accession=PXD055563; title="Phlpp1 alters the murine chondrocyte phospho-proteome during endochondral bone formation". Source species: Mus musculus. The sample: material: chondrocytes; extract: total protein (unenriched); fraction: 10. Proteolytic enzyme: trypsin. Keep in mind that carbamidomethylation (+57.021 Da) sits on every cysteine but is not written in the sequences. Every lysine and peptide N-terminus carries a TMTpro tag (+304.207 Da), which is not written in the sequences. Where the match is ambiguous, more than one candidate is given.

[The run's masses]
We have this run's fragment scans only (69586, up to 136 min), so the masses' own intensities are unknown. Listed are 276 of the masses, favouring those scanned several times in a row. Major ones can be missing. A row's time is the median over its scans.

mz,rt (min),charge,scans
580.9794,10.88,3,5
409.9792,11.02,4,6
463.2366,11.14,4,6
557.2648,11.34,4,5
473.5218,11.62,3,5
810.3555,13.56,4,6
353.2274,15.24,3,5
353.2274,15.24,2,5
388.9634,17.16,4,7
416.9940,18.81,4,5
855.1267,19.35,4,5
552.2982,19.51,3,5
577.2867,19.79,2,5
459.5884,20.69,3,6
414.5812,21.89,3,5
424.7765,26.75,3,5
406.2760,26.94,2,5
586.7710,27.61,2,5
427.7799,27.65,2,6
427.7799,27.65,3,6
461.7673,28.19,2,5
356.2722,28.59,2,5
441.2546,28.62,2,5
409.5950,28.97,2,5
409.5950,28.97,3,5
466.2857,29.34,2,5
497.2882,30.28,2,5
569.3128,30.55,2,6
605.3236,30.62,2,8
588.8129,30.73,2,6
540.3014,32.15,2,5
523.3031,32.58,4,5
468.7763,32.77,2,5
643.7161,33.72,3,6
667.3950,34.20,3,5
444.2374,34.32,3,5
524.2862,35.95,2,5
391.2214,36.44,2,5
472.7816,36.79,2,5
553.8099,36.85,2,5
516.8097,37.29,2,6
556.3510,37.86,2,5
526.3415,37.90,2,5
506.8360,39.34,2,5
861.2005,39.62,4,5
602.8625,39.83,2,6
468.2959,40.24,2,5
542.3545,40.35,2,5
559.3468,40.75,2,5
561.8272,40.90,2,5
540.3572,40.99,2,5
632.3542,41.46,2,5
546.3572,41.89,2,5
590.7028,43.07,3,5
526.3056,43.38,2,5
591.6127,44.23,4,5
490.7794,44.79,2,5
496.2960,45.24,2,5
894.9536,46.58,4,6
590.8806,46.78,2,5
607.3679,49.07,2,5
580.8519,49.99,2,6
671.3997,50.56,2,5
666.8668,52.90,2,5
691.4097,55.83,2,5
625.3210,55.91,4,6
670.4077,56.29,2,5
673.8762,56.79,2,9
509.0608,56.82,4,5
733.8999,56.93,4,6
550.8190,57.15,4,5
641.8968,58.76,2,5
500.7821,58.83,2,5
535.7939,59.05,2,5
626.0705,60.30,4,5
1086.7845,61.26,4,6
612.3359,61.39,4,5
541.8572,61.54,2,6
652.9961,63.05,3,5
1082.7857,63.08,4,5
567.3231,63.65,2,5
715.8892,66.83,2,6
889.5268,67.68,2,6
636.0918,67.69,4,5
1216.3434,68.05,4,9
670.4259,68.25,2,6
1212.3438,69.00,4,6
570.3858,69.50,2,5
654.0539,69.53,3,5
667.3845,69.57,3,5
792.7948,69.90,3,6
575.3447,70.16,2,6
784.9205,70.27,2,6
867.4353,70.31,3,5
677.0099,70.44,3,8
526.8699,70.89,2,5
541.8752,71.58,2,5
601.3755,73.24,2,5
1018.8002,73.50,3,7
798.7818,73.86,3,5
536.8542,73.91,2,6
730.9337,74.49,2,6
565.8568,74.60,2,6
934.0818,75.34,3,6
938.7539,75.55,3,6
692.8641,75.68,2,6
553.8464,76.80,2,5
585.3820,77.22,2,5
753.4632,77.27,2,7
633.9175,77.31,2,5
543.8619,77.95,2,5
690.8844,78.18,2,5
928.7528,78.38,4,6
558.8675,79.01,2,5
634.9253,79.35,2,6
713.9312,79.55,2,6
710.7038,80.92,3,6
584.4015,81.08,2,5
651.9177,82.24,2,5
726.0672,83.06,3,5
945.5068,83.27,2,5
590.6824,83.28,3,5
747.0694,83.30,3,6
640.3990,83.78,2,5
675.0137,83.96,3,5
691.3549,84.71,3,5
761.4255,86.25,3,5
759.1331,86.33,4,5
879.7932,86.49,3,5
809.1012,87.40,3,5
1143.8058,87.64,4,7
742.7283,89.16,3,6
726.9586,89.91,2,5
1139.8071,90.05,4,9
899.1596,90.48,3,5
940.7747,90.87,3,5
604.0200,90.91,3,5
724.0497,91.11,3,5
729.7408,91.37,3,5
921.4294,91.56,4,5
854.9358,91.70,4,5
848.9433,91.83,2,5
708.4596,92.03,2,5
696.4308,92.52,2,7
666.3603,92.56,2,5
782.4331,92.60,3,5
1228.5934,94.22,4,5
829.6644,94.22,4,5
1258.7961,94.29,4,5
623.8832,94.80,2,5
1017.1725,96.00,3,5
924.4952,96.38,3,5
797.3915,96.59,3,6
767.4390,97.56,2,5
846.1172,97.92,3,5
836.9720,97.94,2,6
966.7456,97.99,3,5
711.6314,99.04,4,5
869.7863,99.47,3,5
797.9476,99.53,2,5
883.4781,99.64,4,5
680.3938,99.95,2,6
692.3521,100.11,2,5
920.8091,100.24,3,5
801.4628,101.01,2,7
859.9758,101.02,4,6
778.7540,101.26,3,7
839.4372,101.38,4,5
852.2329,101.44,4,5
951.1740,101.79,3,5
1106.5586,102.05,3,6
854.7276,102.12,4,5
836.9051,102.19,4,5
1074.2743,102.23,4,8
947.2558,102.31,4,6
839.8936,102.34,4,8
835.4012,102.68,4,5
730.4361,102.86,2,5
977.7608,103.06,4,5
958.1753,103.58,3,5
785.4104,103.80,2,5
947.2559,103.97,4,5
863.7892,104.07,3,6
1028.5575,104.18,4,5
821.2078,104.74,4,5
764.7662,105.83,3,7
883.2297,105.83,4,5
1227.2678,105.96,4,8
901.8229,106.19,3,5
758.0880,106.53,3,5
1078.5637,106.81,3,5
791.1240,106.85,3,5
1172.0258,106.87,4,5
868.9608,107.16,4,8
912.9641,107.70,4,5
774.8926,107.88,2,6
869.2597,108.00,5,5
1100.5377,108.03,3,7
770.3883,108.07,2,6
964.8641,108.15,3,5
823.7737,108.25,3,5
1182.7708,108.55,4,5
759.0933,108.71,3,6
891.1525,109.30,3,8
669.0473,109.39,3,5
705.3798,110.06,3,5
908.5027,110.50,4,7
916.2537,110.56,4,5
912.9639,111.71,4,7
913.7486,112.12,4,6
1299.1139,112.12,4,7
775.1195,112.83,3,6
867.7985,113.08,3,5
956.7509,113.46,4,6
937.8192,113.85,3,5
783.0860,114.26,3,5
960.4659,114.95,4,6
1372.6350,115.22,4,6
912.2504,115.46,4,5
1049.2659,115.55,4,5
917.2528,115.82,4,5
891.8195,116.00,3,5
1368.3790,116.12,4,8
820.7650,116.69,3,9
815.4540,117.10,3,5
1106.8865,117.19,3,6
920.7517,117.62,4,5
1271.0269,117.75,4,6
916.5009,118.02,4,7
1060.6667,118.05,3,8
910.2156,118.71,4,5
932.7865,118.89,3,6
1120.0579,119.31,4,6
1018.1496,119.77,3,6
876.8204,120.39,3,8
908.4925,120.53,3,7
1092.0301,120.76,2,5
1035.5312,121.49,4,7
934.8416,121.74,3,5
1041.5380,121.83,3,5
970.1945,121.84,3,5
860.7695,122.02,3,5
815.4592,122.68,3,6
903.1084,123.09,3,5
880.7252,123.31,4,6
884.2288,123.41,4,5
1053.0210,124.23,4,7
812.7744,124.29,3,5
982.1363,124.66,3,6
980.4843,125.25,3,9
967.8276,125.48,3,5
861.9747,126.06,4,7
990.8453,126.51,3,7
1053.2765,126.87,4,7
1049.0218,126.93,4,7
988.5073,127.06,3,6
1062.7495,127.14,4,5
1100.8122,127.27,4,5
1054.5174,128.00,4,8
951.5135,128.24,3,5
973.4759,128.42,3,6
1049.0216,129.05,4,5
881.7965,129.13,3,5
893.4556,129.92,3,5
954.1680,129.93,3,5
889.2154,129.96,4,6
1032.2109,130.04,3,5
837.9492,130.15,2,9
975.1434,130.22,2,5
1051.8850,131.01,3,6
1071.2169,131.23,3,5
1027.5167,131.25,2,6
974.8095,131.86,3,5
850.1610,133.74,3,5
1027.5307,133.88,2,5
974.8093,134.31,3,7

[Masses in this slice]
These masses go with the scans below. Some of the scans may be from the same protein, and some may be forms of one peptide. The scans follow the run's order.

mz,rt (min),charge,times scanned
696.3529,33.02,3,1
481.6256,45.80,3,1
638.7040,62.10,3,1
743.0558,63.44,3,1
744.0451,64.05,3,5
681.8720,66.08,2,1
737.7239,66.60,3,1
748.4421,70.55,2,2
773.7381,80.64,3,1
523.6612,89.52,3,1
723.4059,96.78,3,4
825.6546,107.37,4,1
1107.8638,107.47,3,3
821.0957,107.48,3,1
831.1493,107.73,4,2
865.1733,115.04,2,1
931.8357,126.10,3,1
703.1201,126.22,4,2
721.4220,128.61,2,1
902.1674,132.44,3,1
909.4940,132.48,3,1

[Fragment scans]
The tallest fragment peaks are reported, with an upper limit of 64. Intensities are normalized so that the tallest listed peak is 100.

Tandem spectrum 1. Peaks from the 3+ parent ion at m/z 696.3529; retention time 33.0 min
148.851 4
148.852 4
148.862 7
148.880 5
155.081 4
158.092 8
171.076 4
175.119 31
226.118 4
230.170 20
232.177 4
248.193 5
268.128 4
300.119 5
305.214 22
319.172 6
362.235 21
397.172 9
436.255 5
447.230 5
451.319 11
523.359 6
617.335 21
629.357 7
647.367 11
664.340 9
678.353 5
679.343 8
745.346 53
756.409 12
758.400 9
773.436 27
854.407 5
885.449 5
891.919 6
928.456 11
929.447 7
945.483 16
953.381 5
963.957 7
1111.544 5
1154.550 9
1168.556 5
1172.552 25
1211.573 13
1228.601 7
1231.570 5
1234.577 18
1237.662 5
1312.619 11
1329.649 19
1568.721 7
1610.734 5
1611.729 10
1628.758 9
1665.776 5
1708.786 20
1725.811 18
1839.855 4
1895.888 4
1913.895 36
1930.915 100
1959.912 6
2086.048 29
Putative peptide: GPP[+15.9949]GETGPEGDRGIQGSR 0.70; another sequence or form 0.30
From: Collagen alpha-1(IX) chain (Col9a1, Q8BSQ4), if the peptide is right
Identified fragments:
- 175.119: y1 +R
- 319.172: y3 +GS
- 447.230: y4 +Q
- 617.335: y6 +GI
- 773.436: y7 +R
- 945.483: y9 +GD
- 1228.601: y12 +GPE
- 1329.649: y13 +T
- 1628.758: y16 +P[+15.9949]GE
- 1725.811: y17 +P
- 362.235: b1 +G
- 629.357: b4 +PP[+15.9949]G
- 758.400: b5 +E
- 158.092: y1-17
- 756.409: y7-17
- 928.456: y9-17
- 1154.550: y11-17
- 1211.573: y12-17
- 1312.619: y13-17
- 1611.729: y16-17
- 1708.786: y17-17
- 854.407: y17-18^2
- 1895.888: b17-17
- 268.128: PP[+15.9949]G internal
- 300.119: P[+15.9949]GE internal
- 397.172: PP[+15.9949]GE internal
- 305.214: tag ion

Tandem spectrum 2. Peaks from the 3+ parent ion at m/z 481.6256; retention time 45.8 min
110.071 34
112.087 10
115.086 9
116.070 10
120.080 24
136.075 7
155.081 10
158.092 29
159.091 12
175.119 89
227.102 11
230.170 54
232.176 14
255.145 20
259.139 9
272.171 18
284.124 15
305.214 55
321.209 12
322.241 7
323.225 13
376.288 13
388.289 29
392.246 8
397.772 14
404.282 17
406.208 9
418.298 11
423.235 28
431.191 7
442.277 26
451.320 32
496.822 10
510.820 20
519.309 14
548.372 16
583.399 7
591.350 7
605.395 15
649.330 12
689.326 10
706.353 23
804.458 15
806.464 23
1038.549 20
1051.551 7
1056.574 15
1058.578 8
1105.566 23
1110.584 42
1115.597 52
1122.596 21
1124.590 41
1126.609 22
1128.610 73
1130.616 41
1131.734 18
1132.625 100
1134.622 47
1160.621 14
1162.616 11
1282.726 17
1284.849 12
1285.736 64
Putative peptide: KGPEFTR 0.95
From: Regulation of nuclear pre-mRNA domain-containing protein 1B (Rprd1b, Q9CSU0)
Identified fragments:
- 175.119: y1 +R
- 423.235: y3 +FT
- 649.330: y5 +PE
- 706.353: y6 +G
- 397.772: b2^2 +KG
- 510.820: b4^2 +PE
- 158.092: y1-17
- 259.139: y2-17
- 406.208: y3-17
- 689.326: y6-17
- 112.087: immonium R-17
- 120.080: immonium F
- 305.214: tag ion

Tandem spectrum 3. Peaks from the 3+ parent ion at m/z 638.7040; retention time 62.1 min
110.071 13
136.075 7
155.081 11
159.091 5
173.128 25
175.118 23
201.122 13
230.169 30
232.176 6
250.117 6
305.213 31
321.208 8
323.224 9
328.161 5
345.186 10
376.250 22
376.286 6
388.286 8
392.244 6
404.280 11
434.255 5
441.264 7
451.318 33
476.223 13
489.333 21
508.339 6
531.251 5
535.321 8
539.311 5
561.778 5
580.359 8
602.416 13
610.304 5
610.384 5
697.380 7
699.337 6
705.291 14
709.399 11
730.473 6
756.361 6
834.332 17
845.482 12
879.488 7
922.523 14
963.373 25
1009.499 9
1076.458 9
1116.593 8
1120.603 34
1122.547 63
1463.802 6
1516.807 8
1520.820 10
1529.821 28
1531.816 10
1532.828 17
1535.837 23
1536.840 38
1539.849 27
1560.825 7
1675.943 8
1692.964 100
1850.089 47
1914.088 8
Putative peptide: AILQATM[+15.9949]REEK 0.90
From: Aminoacyl tRNA synthase complex-interacting multifunctional protein 1 (Aimp1, P31230)
Identified fragments:
- 451.318: y1 +K
- 580.359: y2 +E
- 709.399: y3 +E
- 376.250: b1 +A
- 489.333: b2 +I
- 602.416: b3 +L
- 730.473: b4 +Q
- 1914.088: prec
- 305.213: tag ion

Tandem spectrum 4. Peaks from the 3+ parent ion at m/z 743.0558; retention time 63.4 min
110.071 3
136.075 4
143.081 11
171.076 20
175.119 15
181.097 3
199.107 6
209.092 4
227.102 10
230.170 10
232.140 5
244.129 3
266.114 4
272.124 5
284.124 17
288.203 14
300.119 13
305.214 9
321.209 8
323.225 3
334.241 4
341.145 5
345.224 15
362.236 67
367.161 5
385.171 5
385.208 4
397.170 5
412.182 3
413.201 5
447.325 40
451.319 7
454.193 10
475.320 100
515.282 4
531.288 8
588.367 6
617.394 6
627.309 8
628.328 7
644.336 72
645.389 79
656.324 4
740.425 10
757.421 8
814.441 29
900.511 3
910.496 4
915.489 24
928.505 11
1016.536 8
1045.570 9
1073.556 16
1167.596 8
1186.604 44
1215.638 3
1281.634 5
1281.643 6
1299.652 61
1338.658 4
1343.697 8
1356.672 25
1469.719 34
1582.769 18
Putative peptide: GIP[+15.9949]GP[+15.9949]P[+15.9949]GP[+15.9949]P[+15.9949]GTTGLP[+15.9949]GELGR 0.90
From: Collagen alpha-1(IX) chain (Col9a1, Q8BSQ4)
Identified fragments:
- 175.119: y1 +R
- 232.140: y2 +G
- 345.224: y3 +L
- 531.288: y5 +GE
- 644.336: y6 +P[+15.9949]
- 757.421: y7 +L
- 814.441: y8 +G
- 915.489: y9 +T
- 1016.536: y10 +T
- 1073.556: y11 +G
- 1186.604: y12 +P[+15.9949]
- 1299.652: y13 +P[+15.9949]
- 1356.672: y14 +G
- 1469.719: y15 +P[+15.9949]
- 1582.769: y16 +P[+15.9949]
- 362.236: b1 +G
- 475.320: b2 +I
- 588.367: b3 +P[+15.9949]
- 645.389: b4 +G
- 928.505: b7 +P[+15.9949]P[+15.9949]G
- 627.309: y6-17
- 1281.643: y13-18
- 1338.658: y14-18
- 740.425: b5-18
- 910.496: b7-18
- 334.241: a1
- 447.325: a2
- 617.394: a4
- 900.511: a7
- 143.081: P[+15.9949]G-28 internal
- 171.076: P[+15.9949]G internal
- 199.107: P[+15.9949]P[+15.9949]-28 internal
- 227.102: P[+15.9949]P[+15.9949] internal
- 272.124: P[+15.9949]GT internal
- 284.124: P[+15.9949]GP[+15.9949] internal
- 300.119: P[+15.9949]GE internal
- 341.145: GP[+15.9949]P[+15.9949]G internal
- 385.171: P[+15.9949]P[+15.9949]GT internal
- 385.208: TGLP[+15.9949] internal
- 397.170: P[+15.9949]GP[+15.9949]P[+15.9949] internal
- 413.201: LP[+15.9949]GE internal
- 454.193: P[+15.9949]GP[+15.9949]P[+15.9949]G internal
- 305.214: tag ion

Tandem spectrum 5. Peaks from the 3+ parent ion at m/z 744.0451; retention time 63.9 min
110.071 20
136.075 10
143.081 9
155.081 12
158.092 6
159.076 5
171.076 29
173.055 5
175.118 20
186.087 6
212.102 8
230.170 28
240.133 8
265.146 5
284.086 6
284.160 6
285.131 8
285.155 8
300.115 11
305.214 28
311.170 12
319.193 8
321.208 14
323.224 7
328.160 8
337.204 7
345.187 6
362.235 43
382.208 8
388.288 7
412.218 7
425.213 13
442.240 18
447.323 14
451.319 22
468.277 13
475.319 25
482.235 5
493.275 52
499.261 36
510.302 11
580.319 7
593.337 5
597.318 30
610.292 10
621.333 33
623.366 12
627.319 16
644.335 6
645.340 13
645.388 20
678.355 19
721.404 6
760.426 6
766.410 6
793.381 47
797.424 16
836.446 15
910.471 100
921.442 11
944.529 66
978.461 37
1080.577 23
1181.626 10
Putative peptide: GMQGDQGATGLP[+15.9949]GIQGPP[+15.9949]GR 0.75; another sequence or form 0.25
From: Collagen alpha-1(IX) chain (Col9a1, Q8BSQ4), if the peptide is right
Identified fragments:
- 175.118: y1 +R
- 345.187: y3 +P[+15.9949]G
- 442.240: y4 +P
- 499.261: y5 +G
- 627.319: y6 +Q
- 797.424: y8 +GI
- 910.471: y9 +P[+15.9949]
- 1080.577: y11 +GL
- 1181.626: y12 +T
- 362.235: b1 +G
- 493.275: b2 +M
- 621.333: b3 +Q
- 678.355: b4 +G
- 793.381: b5 +D
- 921.442: b6 +Q
- 978.461: b7 +G
- 158.092: y1-17
- 328.160: y3-17
- 425.213: y4-17
- 482.235: y5-17
- 610.292: y6-17
- 593.337: a3
- 143.081: P[+15.9949]G-28 internal
- 155.081: GP internal
- 159.076: TG internal
- 171.076: P[+15.9949]G internal
- 173.055: GD internal
- 186.087: QG internal
- 284.160: GLP[+15.9949] internal
- 412.218: P[+15.9949]GIQ internal
- 305.214: tag ion

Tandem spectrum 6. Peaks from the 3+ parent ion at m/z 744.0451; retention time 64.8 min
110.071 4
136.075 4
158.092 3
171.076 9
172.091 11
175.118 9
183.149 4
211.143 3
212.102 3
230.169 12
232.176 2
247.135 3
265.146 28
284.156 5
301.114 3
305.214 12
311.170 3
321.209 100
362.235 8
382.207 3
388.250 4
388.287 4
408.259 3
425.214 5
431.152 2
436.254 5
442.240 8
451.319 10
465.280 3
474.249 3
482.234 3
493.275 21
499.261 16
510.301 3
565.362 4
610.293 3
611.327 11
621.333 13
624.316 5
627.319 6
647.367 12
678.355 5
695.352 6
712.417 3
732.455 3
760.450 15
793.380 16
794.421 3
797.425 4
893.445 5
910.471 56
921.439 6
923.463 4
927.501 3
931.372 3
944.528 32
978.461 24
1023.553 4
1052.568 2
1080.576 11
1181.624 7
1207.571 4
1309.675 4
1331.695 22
Putative peptide: GMQGDQGATGLP[+15.9949]GIQGPP[+15.9949]GR 0.70; another sequence or form 0.30
From: Collagen alpha-1(IX) chain (Col9a1, Q8BSQ4), if the peptide is right
Identified fragments:
- 175.118: y1 +R
- 442.240: y4 +PP[+15.9949]G
- 499.261: y5 +G
- 627.319: y6 +Q
- 797.425: y8 +GI
- 910.471: y9 +P[+15.9949]
- 1023.553: y10 +L
- 1080.576: y11 +G
- 1181.624: y12 +T
- 1309.675: y14 +GA
- 362.235: b1 +G
- 493.275: b2 +M
- 621.333: b3 +Q
- 678.355: b4 +G
- 793.380: b5 +D
- 921.439: b6 +Q
- 978.461: b7 +G
- 1207.571: b10 +ATG
- 158.092: y1-17
- 425.214: y4-17
- 482.234: y5-17
- 610.293: y6-17
- 893.445: y9-17
- 465.280: a2
- 301.114: QGD internal
- 305.214: tag ion

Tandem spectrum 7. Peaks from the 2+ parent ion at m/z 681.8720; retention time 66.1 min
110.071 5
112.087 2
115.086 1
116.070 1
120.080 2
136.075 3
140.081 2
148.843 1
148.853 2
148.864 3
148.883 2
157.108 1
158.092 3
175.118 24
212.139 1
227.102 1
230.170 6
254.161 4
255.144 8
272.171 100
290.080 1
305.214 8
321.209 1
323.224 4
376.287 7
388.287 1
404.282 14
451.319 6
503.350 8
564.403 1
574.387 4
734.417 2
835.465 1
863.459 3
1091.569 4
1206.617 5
Putative peptide: VVACELDPR 0.99
From: Dimethyladenosine transferase (Dimt1, Q9D0D4)
Identified fragments:
- 175.118: y1 +R
- 272.171: y2 +P
- 404.282: b1 +V
- 503.350: b2 +V
- 574.387: b3 +A
- 734.417: b4 +C
- 863.459: b5 +E
- 1091.569: b7 +LD
- 157.108: y1-18
- 158.092: y1-17
- 254.161: y2-18
- 255.144: y2-17
- 376.287: a1
- 835.465: a5
- 290.080: CE internal
- 112.087: immonium R-17
- 305.214: tag ion

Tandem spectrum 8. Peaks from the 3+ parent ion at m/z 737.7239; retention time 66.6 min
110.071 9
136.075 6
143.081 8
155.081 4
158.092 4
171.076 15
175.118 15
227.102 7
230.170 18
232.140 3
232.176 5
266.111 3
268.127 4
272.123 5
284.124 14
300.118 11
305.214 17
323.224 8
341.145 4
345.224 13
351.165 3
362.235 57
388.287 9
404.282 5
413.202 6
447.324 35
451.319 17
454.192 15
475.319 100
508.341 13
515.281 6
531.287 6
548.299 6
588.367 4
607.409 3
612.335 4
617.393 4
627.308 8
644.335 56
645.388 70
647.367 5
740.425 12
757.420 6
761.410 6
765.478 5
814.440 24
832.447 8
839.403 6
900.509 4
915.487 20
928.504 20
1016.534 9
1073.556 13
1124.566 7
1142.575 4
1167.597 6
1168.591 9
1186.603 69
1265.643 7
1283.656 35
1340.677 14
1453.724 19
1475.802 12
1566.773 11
Relative to scan 4, this peptide measures about 16.00 Da lighter. Recurring here: scan 4's y5, y6, y7, y8, y9, y10, y11 and y12. Shifted by that mass: scan 4's y13 to 1283.656, y14 to 1340.677, y15 to 1453.724, y16 to 1566.773.
Putative peptide: GIP[+15.9949]GP[+15.9949]P[+15.9949]GPP[+15.9949]GTTGLP[+15.9949]GELGR 0.90
From: Collagen alpha-1(IX) chain (Col9a1, Q8BSQ4)
Identified fragments:
- 175.118: y1 +R
- 232.140: y2 +G
- 345.224: y3 +L
- 531.287: y5 +GE
- 644.335: y6 +P[+15.9949]
- 757.420: y7 +L
- 814.440: y8 +G
- 915.487: y9 +T
- 1016.534: y10 +T
- 1073.556: y11 +G
- 1186.603: y12 +P[+15.9949]
- 1283.656: y13 +P
- 1340.677: y14 +G
- 1453.724: y15 +P[+15.9949]
- 1566.773: y16 +P[+15.9949]
- 362.235: b1 +G
- 475.319: b2 +I
- 588.367: b3 +P[+15.9949]
- 645.388: b4 +G
- 928.504: b7 +P[+15.9949]P[+15.9949]G
- 158.092: y1-17
- 627.308: y6-17
- 1168.591: y12-18
- 1265.643: y13-18
- 740.425: b5-18
- 447.324: a2
- 617.393: a4
- 900.509: a7
- 143.081: P[+15.9949]G-28 internal
- 155.081: GP internal
- 171.076: P[+15.9949]G internal
- 227.102: P[+15.9949]P[+15.9949] internal
- 268.127: P[+15.9949]GP internal
- 272.123: P[+15.9949]GT internal
- 284.124: P[+15.9949]GP[+15.9949] internal
- 300.118: P[+15.9949]GE internal
- 341.145: GP[+15.9949]P[+15.9949]G internal
- 413.202: LP[+15.9949]GE internal
- 454.192: P[+15.9949]GP[+15.9949]P[+15.9949]G internal
- 305.214: tag ion

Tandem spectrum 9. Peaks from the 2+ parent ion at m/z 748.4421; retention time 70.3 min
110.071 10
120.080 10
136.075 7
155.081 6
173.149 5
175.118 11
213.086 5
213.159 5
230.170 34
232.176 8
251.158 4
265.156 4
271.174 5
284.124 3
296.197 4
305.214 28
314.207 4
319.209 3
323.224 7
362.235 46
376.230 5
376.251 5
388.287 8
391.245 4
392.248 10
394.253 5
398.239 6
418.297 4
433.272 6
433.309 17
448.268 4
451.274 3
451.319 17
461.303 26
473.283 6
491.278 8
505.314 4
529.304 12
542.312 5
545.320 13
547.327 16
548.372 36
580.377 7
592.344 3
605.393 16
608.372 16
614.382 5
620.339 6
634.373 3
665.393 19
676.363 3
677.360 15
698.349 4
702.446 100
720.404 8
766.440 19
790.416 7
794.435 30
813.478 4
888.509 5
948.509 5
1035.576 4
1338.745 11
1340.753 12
Putative peptide: GVFGEPGPK 0.99
From: Collagen alpha-1(IX) chain (Col9a1, Q8BSQ4)
Identified fragments:
- 451.319: y1 +K
- 548.372: y2 +P
- 605.393: y3 +G
- 702.446: y4 +P
- 888.509: y6 +GE
- 1035.576: y7 +F
- 362.235: b1 +G
- 461.303: b2 +V
- 608.372: b3 +F
- 665.393: b4 +G
- 794.435: b5 +E
- 948.509: b7 +PG
- 813.478: y5-18
- 433.309: a2
- 580.377: a3
- 766.440: a5
- 155.081: PG internal
- 284.124: GEP internal
- 120.080: immonium F
- 305.214: tag ion

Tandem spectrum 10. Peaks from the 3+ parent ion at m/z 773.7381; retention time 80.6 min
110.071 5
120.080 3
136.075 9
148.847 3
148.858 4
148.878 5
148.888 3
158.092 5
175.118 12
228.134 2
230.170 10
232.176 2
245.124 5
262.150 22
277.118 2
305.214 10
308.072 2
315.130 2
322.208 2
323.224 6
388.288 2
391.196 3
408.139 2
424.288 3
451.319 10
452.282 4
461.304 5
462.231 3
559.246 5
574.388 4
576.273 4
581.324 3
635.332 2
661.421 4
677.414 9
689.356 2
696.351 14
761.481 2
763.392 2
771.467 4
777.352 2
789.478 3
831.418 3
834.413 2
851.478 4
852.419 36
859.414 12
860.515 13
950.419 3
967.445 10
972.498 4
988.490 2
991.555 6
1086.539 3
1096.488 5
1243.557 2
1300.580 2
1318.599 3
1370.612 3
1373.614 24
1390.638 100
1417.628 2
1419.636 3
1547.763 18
Putative peptide: GVLSQAMVM[+15.9949]CASSPEK 0.90
From: Aminoacyl tRNA synthase complex-interacting multifunctional protein 1 (Aimp1, P31230)
Identified fragments:
- 451.319: y1 +K
- 677.414: y3 +PE
- 851.478: y5 +SS
- 461.304: b2 +GV
- 574.388: b3 +L
- 661.421: b4 +S
- 789.478: b5 +Q
- 860.515: b6 +A
- 991.555: b7 +M
- 771.467: b5-18
- 761.481: a5
- 305.214: tag ion
Likely also present: FEDYLNAESR, 2+, precursor 774.39. Ions: y1 175.118, y2 262.150, y3 391.196, y4 462.231, y5 576.273, b2 581.324, y6 689.356, b3 696.351, y7 852.419, b4 859.414, y8 967.445, b5 972.498, b6 1086.539, y9 1096.488

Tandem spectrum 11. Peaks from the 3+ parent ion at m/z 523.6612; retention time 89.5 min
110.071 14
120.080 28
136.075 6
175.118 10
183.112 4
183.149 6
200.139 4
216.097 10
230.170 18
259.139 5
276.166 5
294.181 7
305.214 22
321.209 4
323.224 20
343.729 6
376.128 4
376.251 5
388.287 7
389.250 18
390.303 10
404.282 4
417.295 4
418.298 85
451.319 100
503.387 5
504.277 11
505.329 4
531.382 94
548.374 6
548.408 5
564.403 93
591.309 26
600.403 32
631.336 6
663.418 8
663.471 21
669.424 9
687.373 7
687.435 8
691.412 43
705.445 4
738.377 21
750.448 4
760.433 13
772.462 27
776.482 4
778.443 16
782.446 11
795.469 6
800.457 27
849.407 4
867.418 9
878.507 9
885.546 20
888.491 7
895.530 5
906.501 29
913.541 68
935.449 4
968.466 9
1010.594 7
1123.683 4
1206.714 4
Putative peptide: LLCSQVLK 0.99
From: COMM domain-containing protein 4 (Commd4, Q9CQ02)
Identified fragments:
- 451.319: y1 +K
- 564.403: y2 +L
- 663.471: y3 +V
- 418.298: b1 +L
- 531.382: b2 +L
- 691.412: b3 +C
- 778.443: b4 +S
- 906.501: b5 +Q
- 760.433: b4-18
- 888.491: b5-18
- 390.303: a1
- 503.387: a2
- 663.418: a3
- 750.448: a4
- 878.507: a5
- 216.097: SQ internal
- 376.128: CSQ internal
- 305.214: tag ion

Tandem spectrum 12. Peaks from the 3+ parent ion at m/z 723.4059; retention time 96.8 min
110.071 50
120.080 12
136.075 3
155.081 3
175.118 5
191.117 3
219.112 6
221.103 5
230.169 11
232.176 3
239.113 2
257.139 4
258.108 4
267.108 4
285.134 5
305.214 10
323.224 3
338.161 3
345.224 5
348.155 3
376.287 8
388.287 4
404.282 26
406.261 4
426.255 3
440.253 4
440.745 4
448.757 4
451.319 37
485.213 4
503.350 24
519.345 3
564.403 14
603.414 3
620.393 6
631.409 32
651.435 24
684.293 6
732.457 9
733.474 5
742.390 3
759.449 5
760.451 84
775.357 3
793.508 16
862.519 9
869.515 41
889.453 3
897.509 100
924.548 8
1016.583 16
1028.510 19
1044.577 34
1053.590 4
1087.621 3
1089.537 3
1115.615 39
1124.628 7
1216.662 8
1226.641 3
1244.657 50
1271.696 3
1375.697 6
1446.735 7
Putative peptide: VVQEHFAEMAASLK 0.99
From: Collagen alpha-1(IX) chain (Col9a1, Q8BSQ4)
Identified fragments:
- 451.319: y1 +K
- 564.403: y2 +L
- 651.435: y3 +S
- 793.508: y5 +AA
- 924.548: y6 +M
- 1053.590: y7 +E
- 1124.628: y8 +A
- 1271.696: y9 +F
- 404.282: b1 +V
- 503.350: b2 +V
- 631.409: b3 +Q
- 760.451: b4 +E
- 897.509: b5 +H
- 1044.577: b6 +F
- 1115.615: b7 +A
- 1244.657: b8 +E
- 1375.697: b9 +M
- 1446.735: b10 +A
- 440.253: b5-18^2
- 440.745: b5-17^2
- 1226.641: b8-18
- 376.287: a1
- 603.414: a3
- 732.457: a4
- 869.515: a5
- 1016.583: a6
- 1087.621: a7
- 1216.662: a8
- 191.117: FA-28 internal
- 219.112: FA internal
- 239.113: EH-28 internal
- 257.139: HF-28 internal
- 258.108: QE internal
- 267.108: EH internal
- 285.134: HF internal
- 348.155: FAE internal
- 485.213: EHFA internal
- 110.071: immonium H
- 120.080: immonium F
- 305.214: tag ion

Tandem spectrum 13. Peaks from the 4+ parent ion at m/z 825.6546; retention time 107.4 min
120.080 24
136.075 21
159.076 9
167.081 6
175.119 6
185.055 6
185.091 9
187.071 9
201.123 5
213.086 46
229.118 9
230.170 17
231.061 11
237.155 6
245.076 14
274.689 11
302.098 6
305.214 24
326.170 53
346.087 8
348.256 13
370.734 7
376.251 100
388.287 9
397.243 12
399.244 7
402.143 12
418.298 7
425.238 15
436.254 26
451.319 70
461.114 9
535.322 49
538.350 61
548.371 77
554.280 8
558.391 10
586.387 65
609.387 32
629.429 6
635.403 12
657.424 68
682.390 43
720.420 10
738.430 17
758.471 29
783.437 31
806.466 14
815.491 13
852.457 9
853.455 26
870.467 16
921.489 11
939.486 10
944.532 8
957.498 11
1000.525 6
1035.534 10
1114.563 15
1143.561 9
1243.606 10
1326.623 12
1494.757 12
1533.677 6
Putative peptide: APLATGEDDDDEVPDLVENFDEASK 0.99
From: Transcription factor BTF3 (Btf3, Q64152)
Identified fragments:
- 451.319: y1 +K
- 538.350: y2 +S
- 609.387: y3 +A
- 738.430: y4 +E
- 853.455: y5 +D
- 1000.525: y6 +F
- 1114.563: y7 +N
- 1243.606: y8 +E
- 376.251: b1 +A
- 586.387: b3 +PL
- 657.424: b4 +A
- 758.471: b5 +T
- 815.491: b6 +G
- 944.532: b7 +E
- 1533.677: b12
- 720.420: y4-18
- 348.256: a1
- 558.391: a3
- 629.429: a4
- 159.076: TG internal
- 185.091: PD-28 internal
- 187.071: GE internal
- 201.123: EV-28 internal
- 213.086: PD internal
- 229.118: EV internal
- 231.061: DD internal
- 245.076: ED internal
- 302.098: GED internal
- 326.170: EVP internal
- 346.087: DDD internal
- 425.238: VPDL internal
- 461.114: DDDD internal
- 554.280: PDLVE internal
- 120.080: immonium F
- 305.214: tag ion

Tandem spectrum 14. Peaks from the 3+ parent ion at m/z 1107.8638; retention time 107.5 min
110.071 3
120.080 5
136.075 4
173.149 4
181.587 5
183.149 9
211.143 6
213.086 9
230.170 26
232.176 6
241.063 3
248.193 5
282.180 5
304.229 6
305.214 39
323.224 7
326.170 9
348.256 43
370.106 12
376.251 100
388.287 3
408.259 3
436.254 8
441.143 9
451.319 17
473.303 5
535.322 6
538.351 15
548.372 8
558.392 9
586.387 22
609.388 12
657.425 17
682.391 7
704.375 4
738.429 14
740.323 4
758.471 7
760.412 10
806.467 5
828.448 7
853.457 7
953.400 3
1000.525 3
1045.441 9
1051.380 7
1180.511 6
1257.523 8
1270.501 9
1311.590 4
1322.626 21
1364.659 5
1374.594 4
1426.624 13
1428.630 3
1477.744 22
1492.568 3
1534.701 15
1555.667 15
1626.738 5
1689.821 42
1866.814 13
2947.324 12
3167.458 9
Against scan 13, the neutral mass is about 21.98 Da heavier. Shared peaks include that scan's b4, b5, y1, y2, y3, y4, y5 and y6.
Putative peptide: APLATGEDDDDEVPDLVENFDEASK, carrying a sodium ion in place of a proton (+21.982 Da) at an undetermined site 0.90
From: Transcription factor BTF3 (Btf3, Q64152)
Identified fragments:
- 451.319: y1 +K
- 538.351: y2 +S
- 609.388: y3 +A
- 738.429: y4 +E
- 853.457: y5 +D
- 1000.525: y6 +F
- 1364.659: y9 +VE[+21.9819]N
- 1477.744: y10 +L
- 1689.821: y12 +PD
- 376.251: b1 +A
- 473.303: b2 +P
- 586.387: b3 +L
- 657.425: b4 +A
- 758.471: b5 +T
- 1180.511: y18-18^2
- 348.256: a1
- 558.392: a3
- 183.149: PL-28 internal
- 211.143: PL internal
- 213.086: PD internal
- 282.180: PLA internal
- 326.170: EVP internal
- 120.080: immonium F
- 305.214: tag ion

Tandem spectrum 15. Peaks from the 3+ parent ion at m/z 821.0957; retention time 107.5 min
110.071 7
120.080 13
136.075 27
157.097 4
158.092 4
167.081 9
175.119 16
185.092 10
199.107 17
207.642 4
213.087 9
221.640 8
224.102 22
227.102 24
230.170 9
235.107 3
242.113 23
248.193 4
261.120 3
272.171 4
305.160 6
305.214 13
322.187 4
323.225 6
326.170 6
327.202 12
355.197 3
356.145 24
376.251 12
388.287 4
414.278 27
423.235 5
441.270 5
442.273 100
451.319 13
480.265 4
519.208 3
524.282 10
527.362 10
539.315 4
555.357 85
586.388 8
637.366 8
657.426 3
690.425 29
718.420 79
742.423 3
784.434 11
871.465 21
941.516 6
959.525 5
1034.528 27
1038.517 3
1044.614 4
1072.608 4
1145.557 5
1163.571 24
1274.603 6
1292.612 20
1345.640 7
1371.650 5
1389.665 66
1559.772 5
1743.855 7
Putative peptide: HLYPSGLPEEYSFLTTFR 0.99
From: Collagen alpha-1(IX) chain (Col9a1, Q8BSQ4)
Identified fragments:
- 175.119: y1 +R
- 322.187: y2 +F
- 423.235: y3 +T
- 524.282: y4 +T
- 637.366: y5 +L
- 784.434: y6 +F
- 871.465: y7 +S
- 1034.528: y8 +Y
- 1163.571: y9 +E
- 1292.612: y10 +E
- 1389.665: y11 +P
- 1559.772: y13 +GL
- 1743.855: y15 +PS
- 442.273: b1 +H
- 221.640: b1^2
- 555.357: b2 +L
- 718.420: b3 +Y
- 959.525: b6 +PSG
- 480.265: b6^2
- 1072.608: b7 +L
- 158.092: y1-17
- 305.160: y2-17
- 1145.557: y9-18
- 1274.603: y10-18
- 1371.650: y11-18
- 941.516: b6-18
- 414.278: a1
- 527.362: a2
- 690.425: a3
- 1044.614: a7
- 157.097: PS-28 internal
- 167.081: PS-18 internal
- 185.092: PS internal
- 199.107: PE-28 internal
- 224.102: PSG-18 internal
- 227.102: PE internal
- 235.107: SF internal
- 242.113: PSG internal
- 355.197: PSGL internal
- 356.145: PEE internal
- 519.208: PEEY internal
- 110.071: immonium H
- 120.080: immonium F
- 136.075: immonium Y
- 305.214: tag ion

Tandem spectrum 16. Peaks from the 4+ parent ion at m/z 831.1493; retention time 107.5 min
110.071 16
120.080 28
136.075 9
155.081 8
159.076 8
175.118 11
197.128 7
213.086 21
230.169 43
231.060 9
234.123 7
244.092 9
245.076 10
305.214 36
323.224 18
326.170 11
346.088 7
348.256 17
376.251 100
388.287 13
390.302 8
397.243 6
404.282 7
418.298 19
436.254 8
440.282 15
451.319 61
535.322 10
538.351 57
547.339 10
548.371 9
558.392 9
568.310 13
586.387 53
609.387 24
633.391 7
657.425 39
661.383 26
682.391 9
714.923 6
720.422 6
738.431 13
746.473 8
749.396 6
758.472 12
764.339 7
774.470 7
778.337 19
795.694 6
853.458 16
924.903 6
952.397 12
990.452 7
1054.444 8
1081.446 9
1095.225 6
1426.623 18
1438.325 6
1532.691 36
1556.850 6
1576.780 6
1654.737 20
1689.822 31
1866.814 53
The same neutral mass as scan 14, at another charge and at about the same time. A modification may sit on another residue here, which would move the fragments between the two sites. Shared peaks include that scan's b3, b4, b5, y1, y2, y3, y4 and y5.
Putative peptide: APLATGEDDDDEVPDLVENFDEASK, carrying a sodium ion in place of a proton (+21.982 Da) at an undetermined site 0.90
From: Transcription factor BTF3 (Btf3, Q64152)
Identified fragments:
- 451.319: y1 +K
- 538.351: y2 +S
- 609.387: y3 +A
- 738.431: y4 +E
- 853.458: y5 +D
- 376.251: b1 +A
- 586.387: b3 +PL
- 657.425: b4 +A
- 758.472: b5 +T
- 1426.623: b11
- 1654.737: b13 +EV
- 1866.814: b15 +PD
- 720.422: y4-18
- 348.256: a1
- 558.392: a3
- 159.076: TG internal
- 197.128: VP internal
- 213.086: PD internal
- 231.060: DD internal
- 244.092: EN internal
- 245.076: DE internal
- 326.170: EVP internal
- 346.088: DDD internal
- 120.080: immonium F
- 305.214: tag ion

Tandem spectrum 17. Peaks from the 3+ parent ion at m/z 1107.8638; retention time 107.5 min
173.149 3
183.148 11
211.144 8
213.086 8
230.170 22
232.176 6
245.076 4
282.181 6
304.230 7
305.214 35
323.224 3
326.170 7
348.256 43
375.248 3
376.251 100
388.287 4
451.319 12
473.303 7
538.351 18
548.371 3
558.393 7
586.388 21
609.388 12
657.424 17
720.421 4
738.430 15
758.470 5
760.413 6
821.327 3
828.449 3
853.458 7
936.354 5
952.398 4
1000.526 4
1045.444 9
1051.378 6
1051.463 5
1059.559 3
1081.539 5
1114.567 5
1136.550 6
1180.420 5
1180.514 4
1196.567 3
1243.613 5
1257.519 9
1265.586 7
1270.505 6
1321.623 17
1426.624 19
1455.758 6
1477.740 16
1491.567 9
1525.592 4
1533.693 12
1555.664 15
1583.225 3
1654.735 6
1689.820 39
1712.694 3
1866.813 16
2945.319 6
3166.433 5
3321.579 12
Same precursor as scan 14 and at about the same time. A modification may sit on another residue here, which would move the fragments between the two sites. The peaks in common include that scan's b4, b5, y1, y2, y3, y4, y5 and y6.
Putative peptide: APLATGEDDDDEVPDLVENFDEASK with a sodium ion in place of a proton (+21.982 Da) (unlocalised) 0.90
From: Transcription factor BTF3 (Btf3, Q64152)
Identified fragments:
- 451.319: y1 +K
- 538.351: y2 +S
- 609.388: y3 +A
- 738.430: y4 +E
- 853.458: y5 +D
- 1000.526: y6 +F
- 1114.567: y7 +N
- 1243.613: y8 +E
- 1455.758: y10 +LV
- 376.251: b1 +A
- 473.303: b2 +P
- 586.388: b3 +L
- 657.424: b4 +A
- 758.470: b5 +T
- 1081.539: b8 +GED[+21.9819]
- 1196.567: b9 +D
- 1426.624: b11 +DD
- 1555.664: b12 +E
- 1654.735: b13 +V
- 1866.813: b15 +PD
- 720.421: y4-18
- 1180.514: y18-18^2
- 348.256: a1
- 558.393: a3
- 3321.579: prec
- 183.148: PL-28 internal
- 211.144: PL internal
- 213.086: PD internal
- 245.076: DE internal
- 282.181: PLA internal
- 326.170: EVP internal
- 305.214: tag ion

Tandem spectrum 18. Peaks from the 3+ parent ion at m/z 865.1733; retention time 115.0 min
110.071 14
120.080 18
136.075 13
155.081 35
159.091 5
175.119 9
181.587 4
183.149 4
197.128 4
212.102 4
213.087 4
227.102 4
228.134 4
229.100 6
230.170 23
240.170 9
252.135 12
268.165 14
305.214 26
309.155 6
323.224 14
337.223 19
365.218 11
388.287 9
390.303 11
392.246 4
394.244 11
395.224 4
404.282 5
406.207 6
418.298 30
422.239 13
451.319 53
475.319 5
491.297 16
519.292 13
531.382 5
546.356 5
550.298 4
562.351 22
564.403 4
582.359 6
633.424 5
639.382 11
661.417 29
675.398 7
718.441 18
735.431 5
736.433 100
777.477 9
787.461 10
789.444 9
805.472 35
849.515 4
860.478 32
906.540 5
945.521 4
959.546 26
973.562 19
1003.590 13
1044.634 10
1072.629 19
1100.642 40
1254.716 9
Putative peptide: LGSVGSPGLPGLPGPPGLPGMK 0.99
From: Collagen alpha-1(IX) chain (Col9a1, Q8BSQ4)
Identified fragments:
- 451.319: y1 +K
- 582.359: y2 +M
- 639.382: y3 +G
- 736.433: y4 +P
- 849.515: y5 +L
- 906.540: y6 +G
- 1003.590: y7 +P
- 1100.642: y8 +P
- 1254.716: y10 +PG
- 418.298: b1 +L
- 475.319: b2 +G
- 562.351: b3 +S
- 661.417: b4 +V
- 718.441: b5 +G
- 805.472: b6 +S
- 959.546: b8 +PG
- 1072.629: b9 +L
- 787.461: b6-18
- 390.303: a1
- 633.424: a4
- 777.477: a6
- 1044.634: a9
- 155.081: PG internal
- 252.135: PGP internal
- 268.165: PGL internal
- 309.155: GPPG internal
- 365.218: PGLP internal
- 406.207: PGPPG internal
- 422.239: PGLPG internal
- 519.292: PGLPGP internal
- 305.214: tag ion

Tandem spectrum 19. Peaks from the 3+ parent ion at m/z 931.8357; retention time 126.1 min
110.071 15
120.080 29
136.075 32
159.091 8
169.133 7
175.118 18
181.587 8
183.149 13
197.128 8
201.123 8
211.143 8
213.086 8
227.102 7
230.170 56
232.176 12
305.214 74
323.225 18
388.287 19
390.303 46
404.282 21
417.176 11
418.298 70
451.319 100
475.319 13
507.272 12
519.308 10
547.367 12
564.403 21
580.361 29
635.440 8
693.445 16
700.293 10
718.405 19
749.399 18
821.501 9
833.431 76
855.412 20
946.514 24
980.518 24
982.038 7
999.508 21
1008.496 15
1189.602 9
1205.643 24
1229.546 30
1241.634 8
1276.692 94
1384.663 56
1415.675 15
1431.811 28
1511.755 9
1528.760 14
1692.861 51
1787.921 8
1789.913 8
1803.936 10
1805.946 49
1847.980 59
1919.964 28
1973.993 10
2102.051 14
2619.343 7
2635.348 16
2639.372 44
Putative peptide: unknown

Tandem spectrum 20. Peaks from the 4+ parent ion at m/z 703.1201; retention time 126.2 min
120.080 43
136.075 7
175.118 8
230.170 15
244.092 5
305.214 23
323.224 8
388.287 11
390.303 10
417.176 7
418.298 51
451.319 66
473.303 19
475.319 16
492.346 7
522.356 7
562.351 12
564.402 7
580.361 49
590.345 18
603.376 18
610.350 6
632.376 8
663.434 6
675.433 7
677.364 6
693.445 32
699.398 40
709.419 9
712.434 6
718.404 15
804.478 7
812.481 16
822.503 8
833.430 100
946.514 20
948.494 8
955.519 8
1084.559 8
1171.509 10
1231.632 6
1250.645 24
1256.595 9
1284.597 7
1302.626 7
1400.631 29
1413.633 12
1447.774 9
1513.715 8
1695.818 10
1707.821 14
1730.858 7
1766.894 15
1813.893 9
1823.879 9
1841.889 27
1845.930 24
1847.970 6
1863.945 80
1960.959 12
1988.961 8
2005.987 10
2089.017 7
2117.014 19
Putative peptide: IGQDDLPGFDLISQFQIEK plus a calcium ion in place of two protons (+37.947 Da), site not determined 0.90
From: Collagen alpha-1(IX) chain (Col9a1, Q8BSQ4)
Identified fragments:
- 451.319: y1 +K
- 580.361: y2 +E
- 693.445: y3 +I
- 1766.894: y12
- 1863.945: y13 +P
- 418.298: b1 +I
- 475.319: b2 +G
- 603.376: b3 +Q
- 718.404: b4 +D
- 833.430: b5 +D
- 946.514: b6 +L
- 1400.631: b10
- 1513.715: b11 +L
- 1841.889: b14 +ISQ
- 1988.961: b15 +F
- 2117.014: b16 +Q
- 562.351: y2-18
- 675.433: y3-18
- 804.478: y4-17
- 1845.930: y13-18
- 1695.818: b13-18
- 1823.879: b14-18
- 390.303: a1
- 1813.893: a14
- 1960.959: a15
- 2089.017: a16
- 244.092: QD internal
- 120.080: immonium F
- 305.214: tag ion

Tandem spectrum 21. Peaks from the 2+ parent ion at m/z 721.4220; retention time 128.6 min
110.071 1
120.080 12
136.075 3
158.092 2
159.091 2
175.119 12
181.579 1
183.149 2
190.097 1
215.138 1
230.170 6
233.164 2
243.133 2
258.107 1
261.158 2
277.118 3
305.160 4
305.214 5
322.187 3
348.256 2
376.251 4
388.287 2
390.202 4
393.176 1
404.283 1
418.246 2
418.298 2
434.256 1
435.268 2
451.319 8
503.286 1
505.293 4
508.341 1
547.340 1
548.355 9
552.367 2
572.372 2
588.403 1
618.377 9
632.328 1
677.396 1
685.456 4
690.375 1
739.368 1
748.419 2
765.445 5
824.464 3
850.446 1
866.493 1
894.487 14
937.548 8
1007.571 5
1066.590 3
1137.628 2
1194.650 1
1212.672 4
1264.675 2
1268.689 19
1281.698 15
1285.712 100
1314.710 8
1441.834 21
Putative peptide: AELFELLFR 0.99
From: Exportin-6 (Xpo6, Q924Z6)
Identified fragments:
- 175.119: y1 +R
- 322.187: y2 +F
- 435.268: y3 +L
- 548.355: y4 +L
- 677.396: y5 +E
- 824.464: y6 +F
- 937.548: y7 +L
- 1066.590: y8 +E
- 376.251: b1 +A
- 505.293: b2 +E
- 618.377: b3 +L
- 765.445: b4 +F
- 894.487: b5 +E
- 1007.571: b6 +L
- 158.092: y1-17
- 305.160: y2-17
- 418.246: y3-17
- 348.256: a1
- 866.493: a5
- 1441.834: prec
- 390.202: ELF internal
- 503.286: LFEL internal
- 120.080: immonium F
- 305.214: tag ion

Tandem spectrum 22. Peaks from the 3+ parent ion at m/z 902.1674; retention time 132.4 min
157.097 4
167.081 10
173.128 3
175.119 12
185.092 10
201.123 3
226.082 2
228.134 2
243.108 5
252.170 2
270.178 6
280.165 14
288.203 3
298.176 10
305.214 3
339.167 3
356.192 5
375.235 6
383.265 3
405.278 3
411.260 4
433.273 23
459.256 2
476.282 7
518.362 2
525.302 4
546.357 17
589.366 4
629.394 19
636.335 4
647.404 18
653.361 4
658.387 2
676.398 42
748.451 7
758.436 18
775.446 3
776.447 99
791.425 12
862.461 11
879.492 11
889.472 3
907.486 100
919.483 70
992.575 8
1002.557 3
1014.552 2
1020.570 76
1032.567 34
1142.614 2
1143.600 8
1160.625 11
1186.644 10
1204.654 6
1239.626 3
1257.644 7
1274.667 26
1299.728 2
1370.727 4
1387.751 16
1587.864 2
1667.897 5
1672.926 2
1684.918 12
Putative peptide: QLTEMLPSILNQLGADSLTSLR 0.99
From: Transcription factor BTF3 (Btf3, Q64152)
Identified fragments:
- 175.119: y1 +R
- 288.203: y2 +L
- 375.235: y3 +S
- 476.282: y4 +T
- 589.366: y5 +L
- 676.398: y6 +S
- 791.425: y7 +D
- 862.461: y8 +A
- 919.483: y9 +G
- 1032.567: y10 +L
- 1160.625: y11 +Q
- 1274.667: y12 +N
- 1387.751: y13 +L
- 1587.864: y15 +SI
- 1684.918: y16 +P
- 433.273: b1 +Q
- 546.357: b2 +L
- 647.404: b3 +T
- 776.447: b4 +E
- 907.486: b5 +M
- 1020.570: b6 +L
- 1204.654: b8 +PS
- 1672.926: b12
- 459.256: y4-17
- 658.387: y6-18
- 1014.552: y10-18
- 1142.614: y11-18
- 1143.600: y11-17
- 1257.644: y12-17
- 1370.727: y13-17
- 1667.897: y16-17
- 629.394: b3-18
- 758.436: b4-18
- 889.472: b5-18
- 1002.557: b6-18
- 1186.644: b8-18
- 1299.728: b9-18
- 405.278: a1
- 518.362: a2
- 748.451: a4
- 879.492: a5
- 992.575: a6
- 157.097: PS-28 internal
- 167.081: PS-18 internal
- 173.128: SI-28 internal
- 185.092: PS internal
- 201.123: SI internal
- 228.134: LN internal
- 243.108: NQ internal
- 280.165: LPS-18 internal
- 298.176: LPS internal
- 356.192: LNQ internal
- 411.260: LPSI internal
- 525.302: PSILN internal
- 653.361: PSILNQ internal
- 305.214: tag ion

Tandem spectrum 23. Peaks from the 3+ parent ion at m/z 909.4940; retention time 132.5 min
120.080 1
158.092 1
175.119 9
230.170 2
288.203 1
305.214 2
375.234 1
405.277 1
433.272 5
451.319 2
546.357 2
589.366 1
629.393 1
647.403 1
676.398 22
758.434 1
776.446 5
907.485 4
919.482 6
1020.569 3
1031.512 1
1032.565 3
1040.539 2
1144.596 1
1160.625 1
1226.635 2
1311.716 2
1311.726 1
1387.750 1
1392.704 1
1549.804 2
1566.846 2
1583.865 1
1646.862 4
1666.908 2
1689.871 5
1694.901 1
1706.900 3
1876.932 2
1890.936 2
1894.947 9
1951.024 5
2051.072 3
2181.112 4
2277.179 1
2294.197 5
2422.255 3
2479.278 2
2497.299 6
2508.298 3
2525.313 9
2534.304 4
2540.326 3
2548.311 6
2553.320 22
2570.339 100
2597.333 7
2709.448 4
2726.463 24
Putative peptide: no reliable match

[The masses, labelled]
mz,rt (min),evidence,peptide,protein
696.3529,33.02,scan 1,GPP[+15.9949]GETGPEGDRGIQGSR (uncertain),"Col9a1, if the peptide is right"
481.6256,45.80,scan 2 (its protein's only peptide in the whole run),KGPEFTR,Rprd1b (rests on one peptide)
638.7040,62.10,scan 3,AILQATM[+15.9949]REEK,Aimp1
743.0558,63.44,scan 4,GIP[+15.9949]GP[+15.9949]P[+15.9949]GP[+15.9949]P[+15.9949]GTTGLP[+15.9949]GELGR,Col9a1
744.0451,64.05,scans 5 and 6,GMQGDQGATGLP[+15.9949]GIQGPP[+15.9949]GR (uncertain),"Col9a1, if the peptide is right"
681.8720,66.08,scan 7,VVACELDPR,Dimt1
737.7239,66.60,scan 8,GIP[+15.9949]GP[+15.9949]P[+15.9949]GPP[+15.9949]GTTGLP[+15.9949]GELGR,Col9a1
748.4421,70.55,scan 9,GVFGEPGPK,Col9a1
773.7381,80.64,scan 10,GVLSQAMVM[+15.9949]CASSPEK,Aimp1
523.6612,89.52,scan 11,LLCSQVLK,Commd4
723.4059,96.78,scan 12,VVQEHFAEMAASLK,Col9a1
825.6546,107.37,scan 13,APLATGEDDDDEVPDLVENFDEASK,Btf3
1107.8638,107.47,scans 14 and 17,APLATGEDDDDEVPDLVENFDEASK with a sodium ion in place of a proton (+21.982 Da) (unlocalised),Btf3
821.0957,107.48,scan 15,HLYPSGLPEEYSFLTTFR,Col9a1
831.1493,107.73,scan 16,APLATGEDDDDEVPDLVENFDEASK with a sodium ion in place of a proton (+21.982 Da) (unlocalised),Btf3
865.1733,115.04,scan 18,LGSVGSPGLPGLPGPPGLPGMK,Col9a1
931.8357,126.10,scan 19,no label,-
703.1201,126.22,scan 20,IGQDDLPGFDLISQFQIEK with a calcium ion in place of two protons (+37.947 Da); the site is not settled,Col9a1
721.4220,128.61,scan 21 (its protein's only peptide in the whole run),AELFELLFR,Xpo6 (rests on one peptide)
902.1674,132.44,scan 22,QLTEMLPSILNQLGADSLTSLR,Btf3
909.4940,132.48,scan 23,no label,-

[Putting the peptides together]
- Scans 3 and 10: 2 peptides of Aminoacyl tRNA synthase complex-interacting multifunctional protein 1 (Aimp1, P31230). These scans cover residues 36-46 and 218-233 of its 310 residues.
- Scans 4, 8, 9, 12, 15, 18 and 20: 6 peptides of Collagen alpha-1(IX) chain (Col9a1, Q8BSQ4). These scans cover residues 49-67, 101-118, 358-377, 642-663, 667-675 and 769-782 of its 921 residues. Scans 1, 5 and 6 may belong here too.
- Scans 13, 14, 16, 17 and 22: 2 peptides of Transcription factor BTF3 (Btf3, Q64152). These scans cover residues 140-161 and 176-200 of its 204 residues.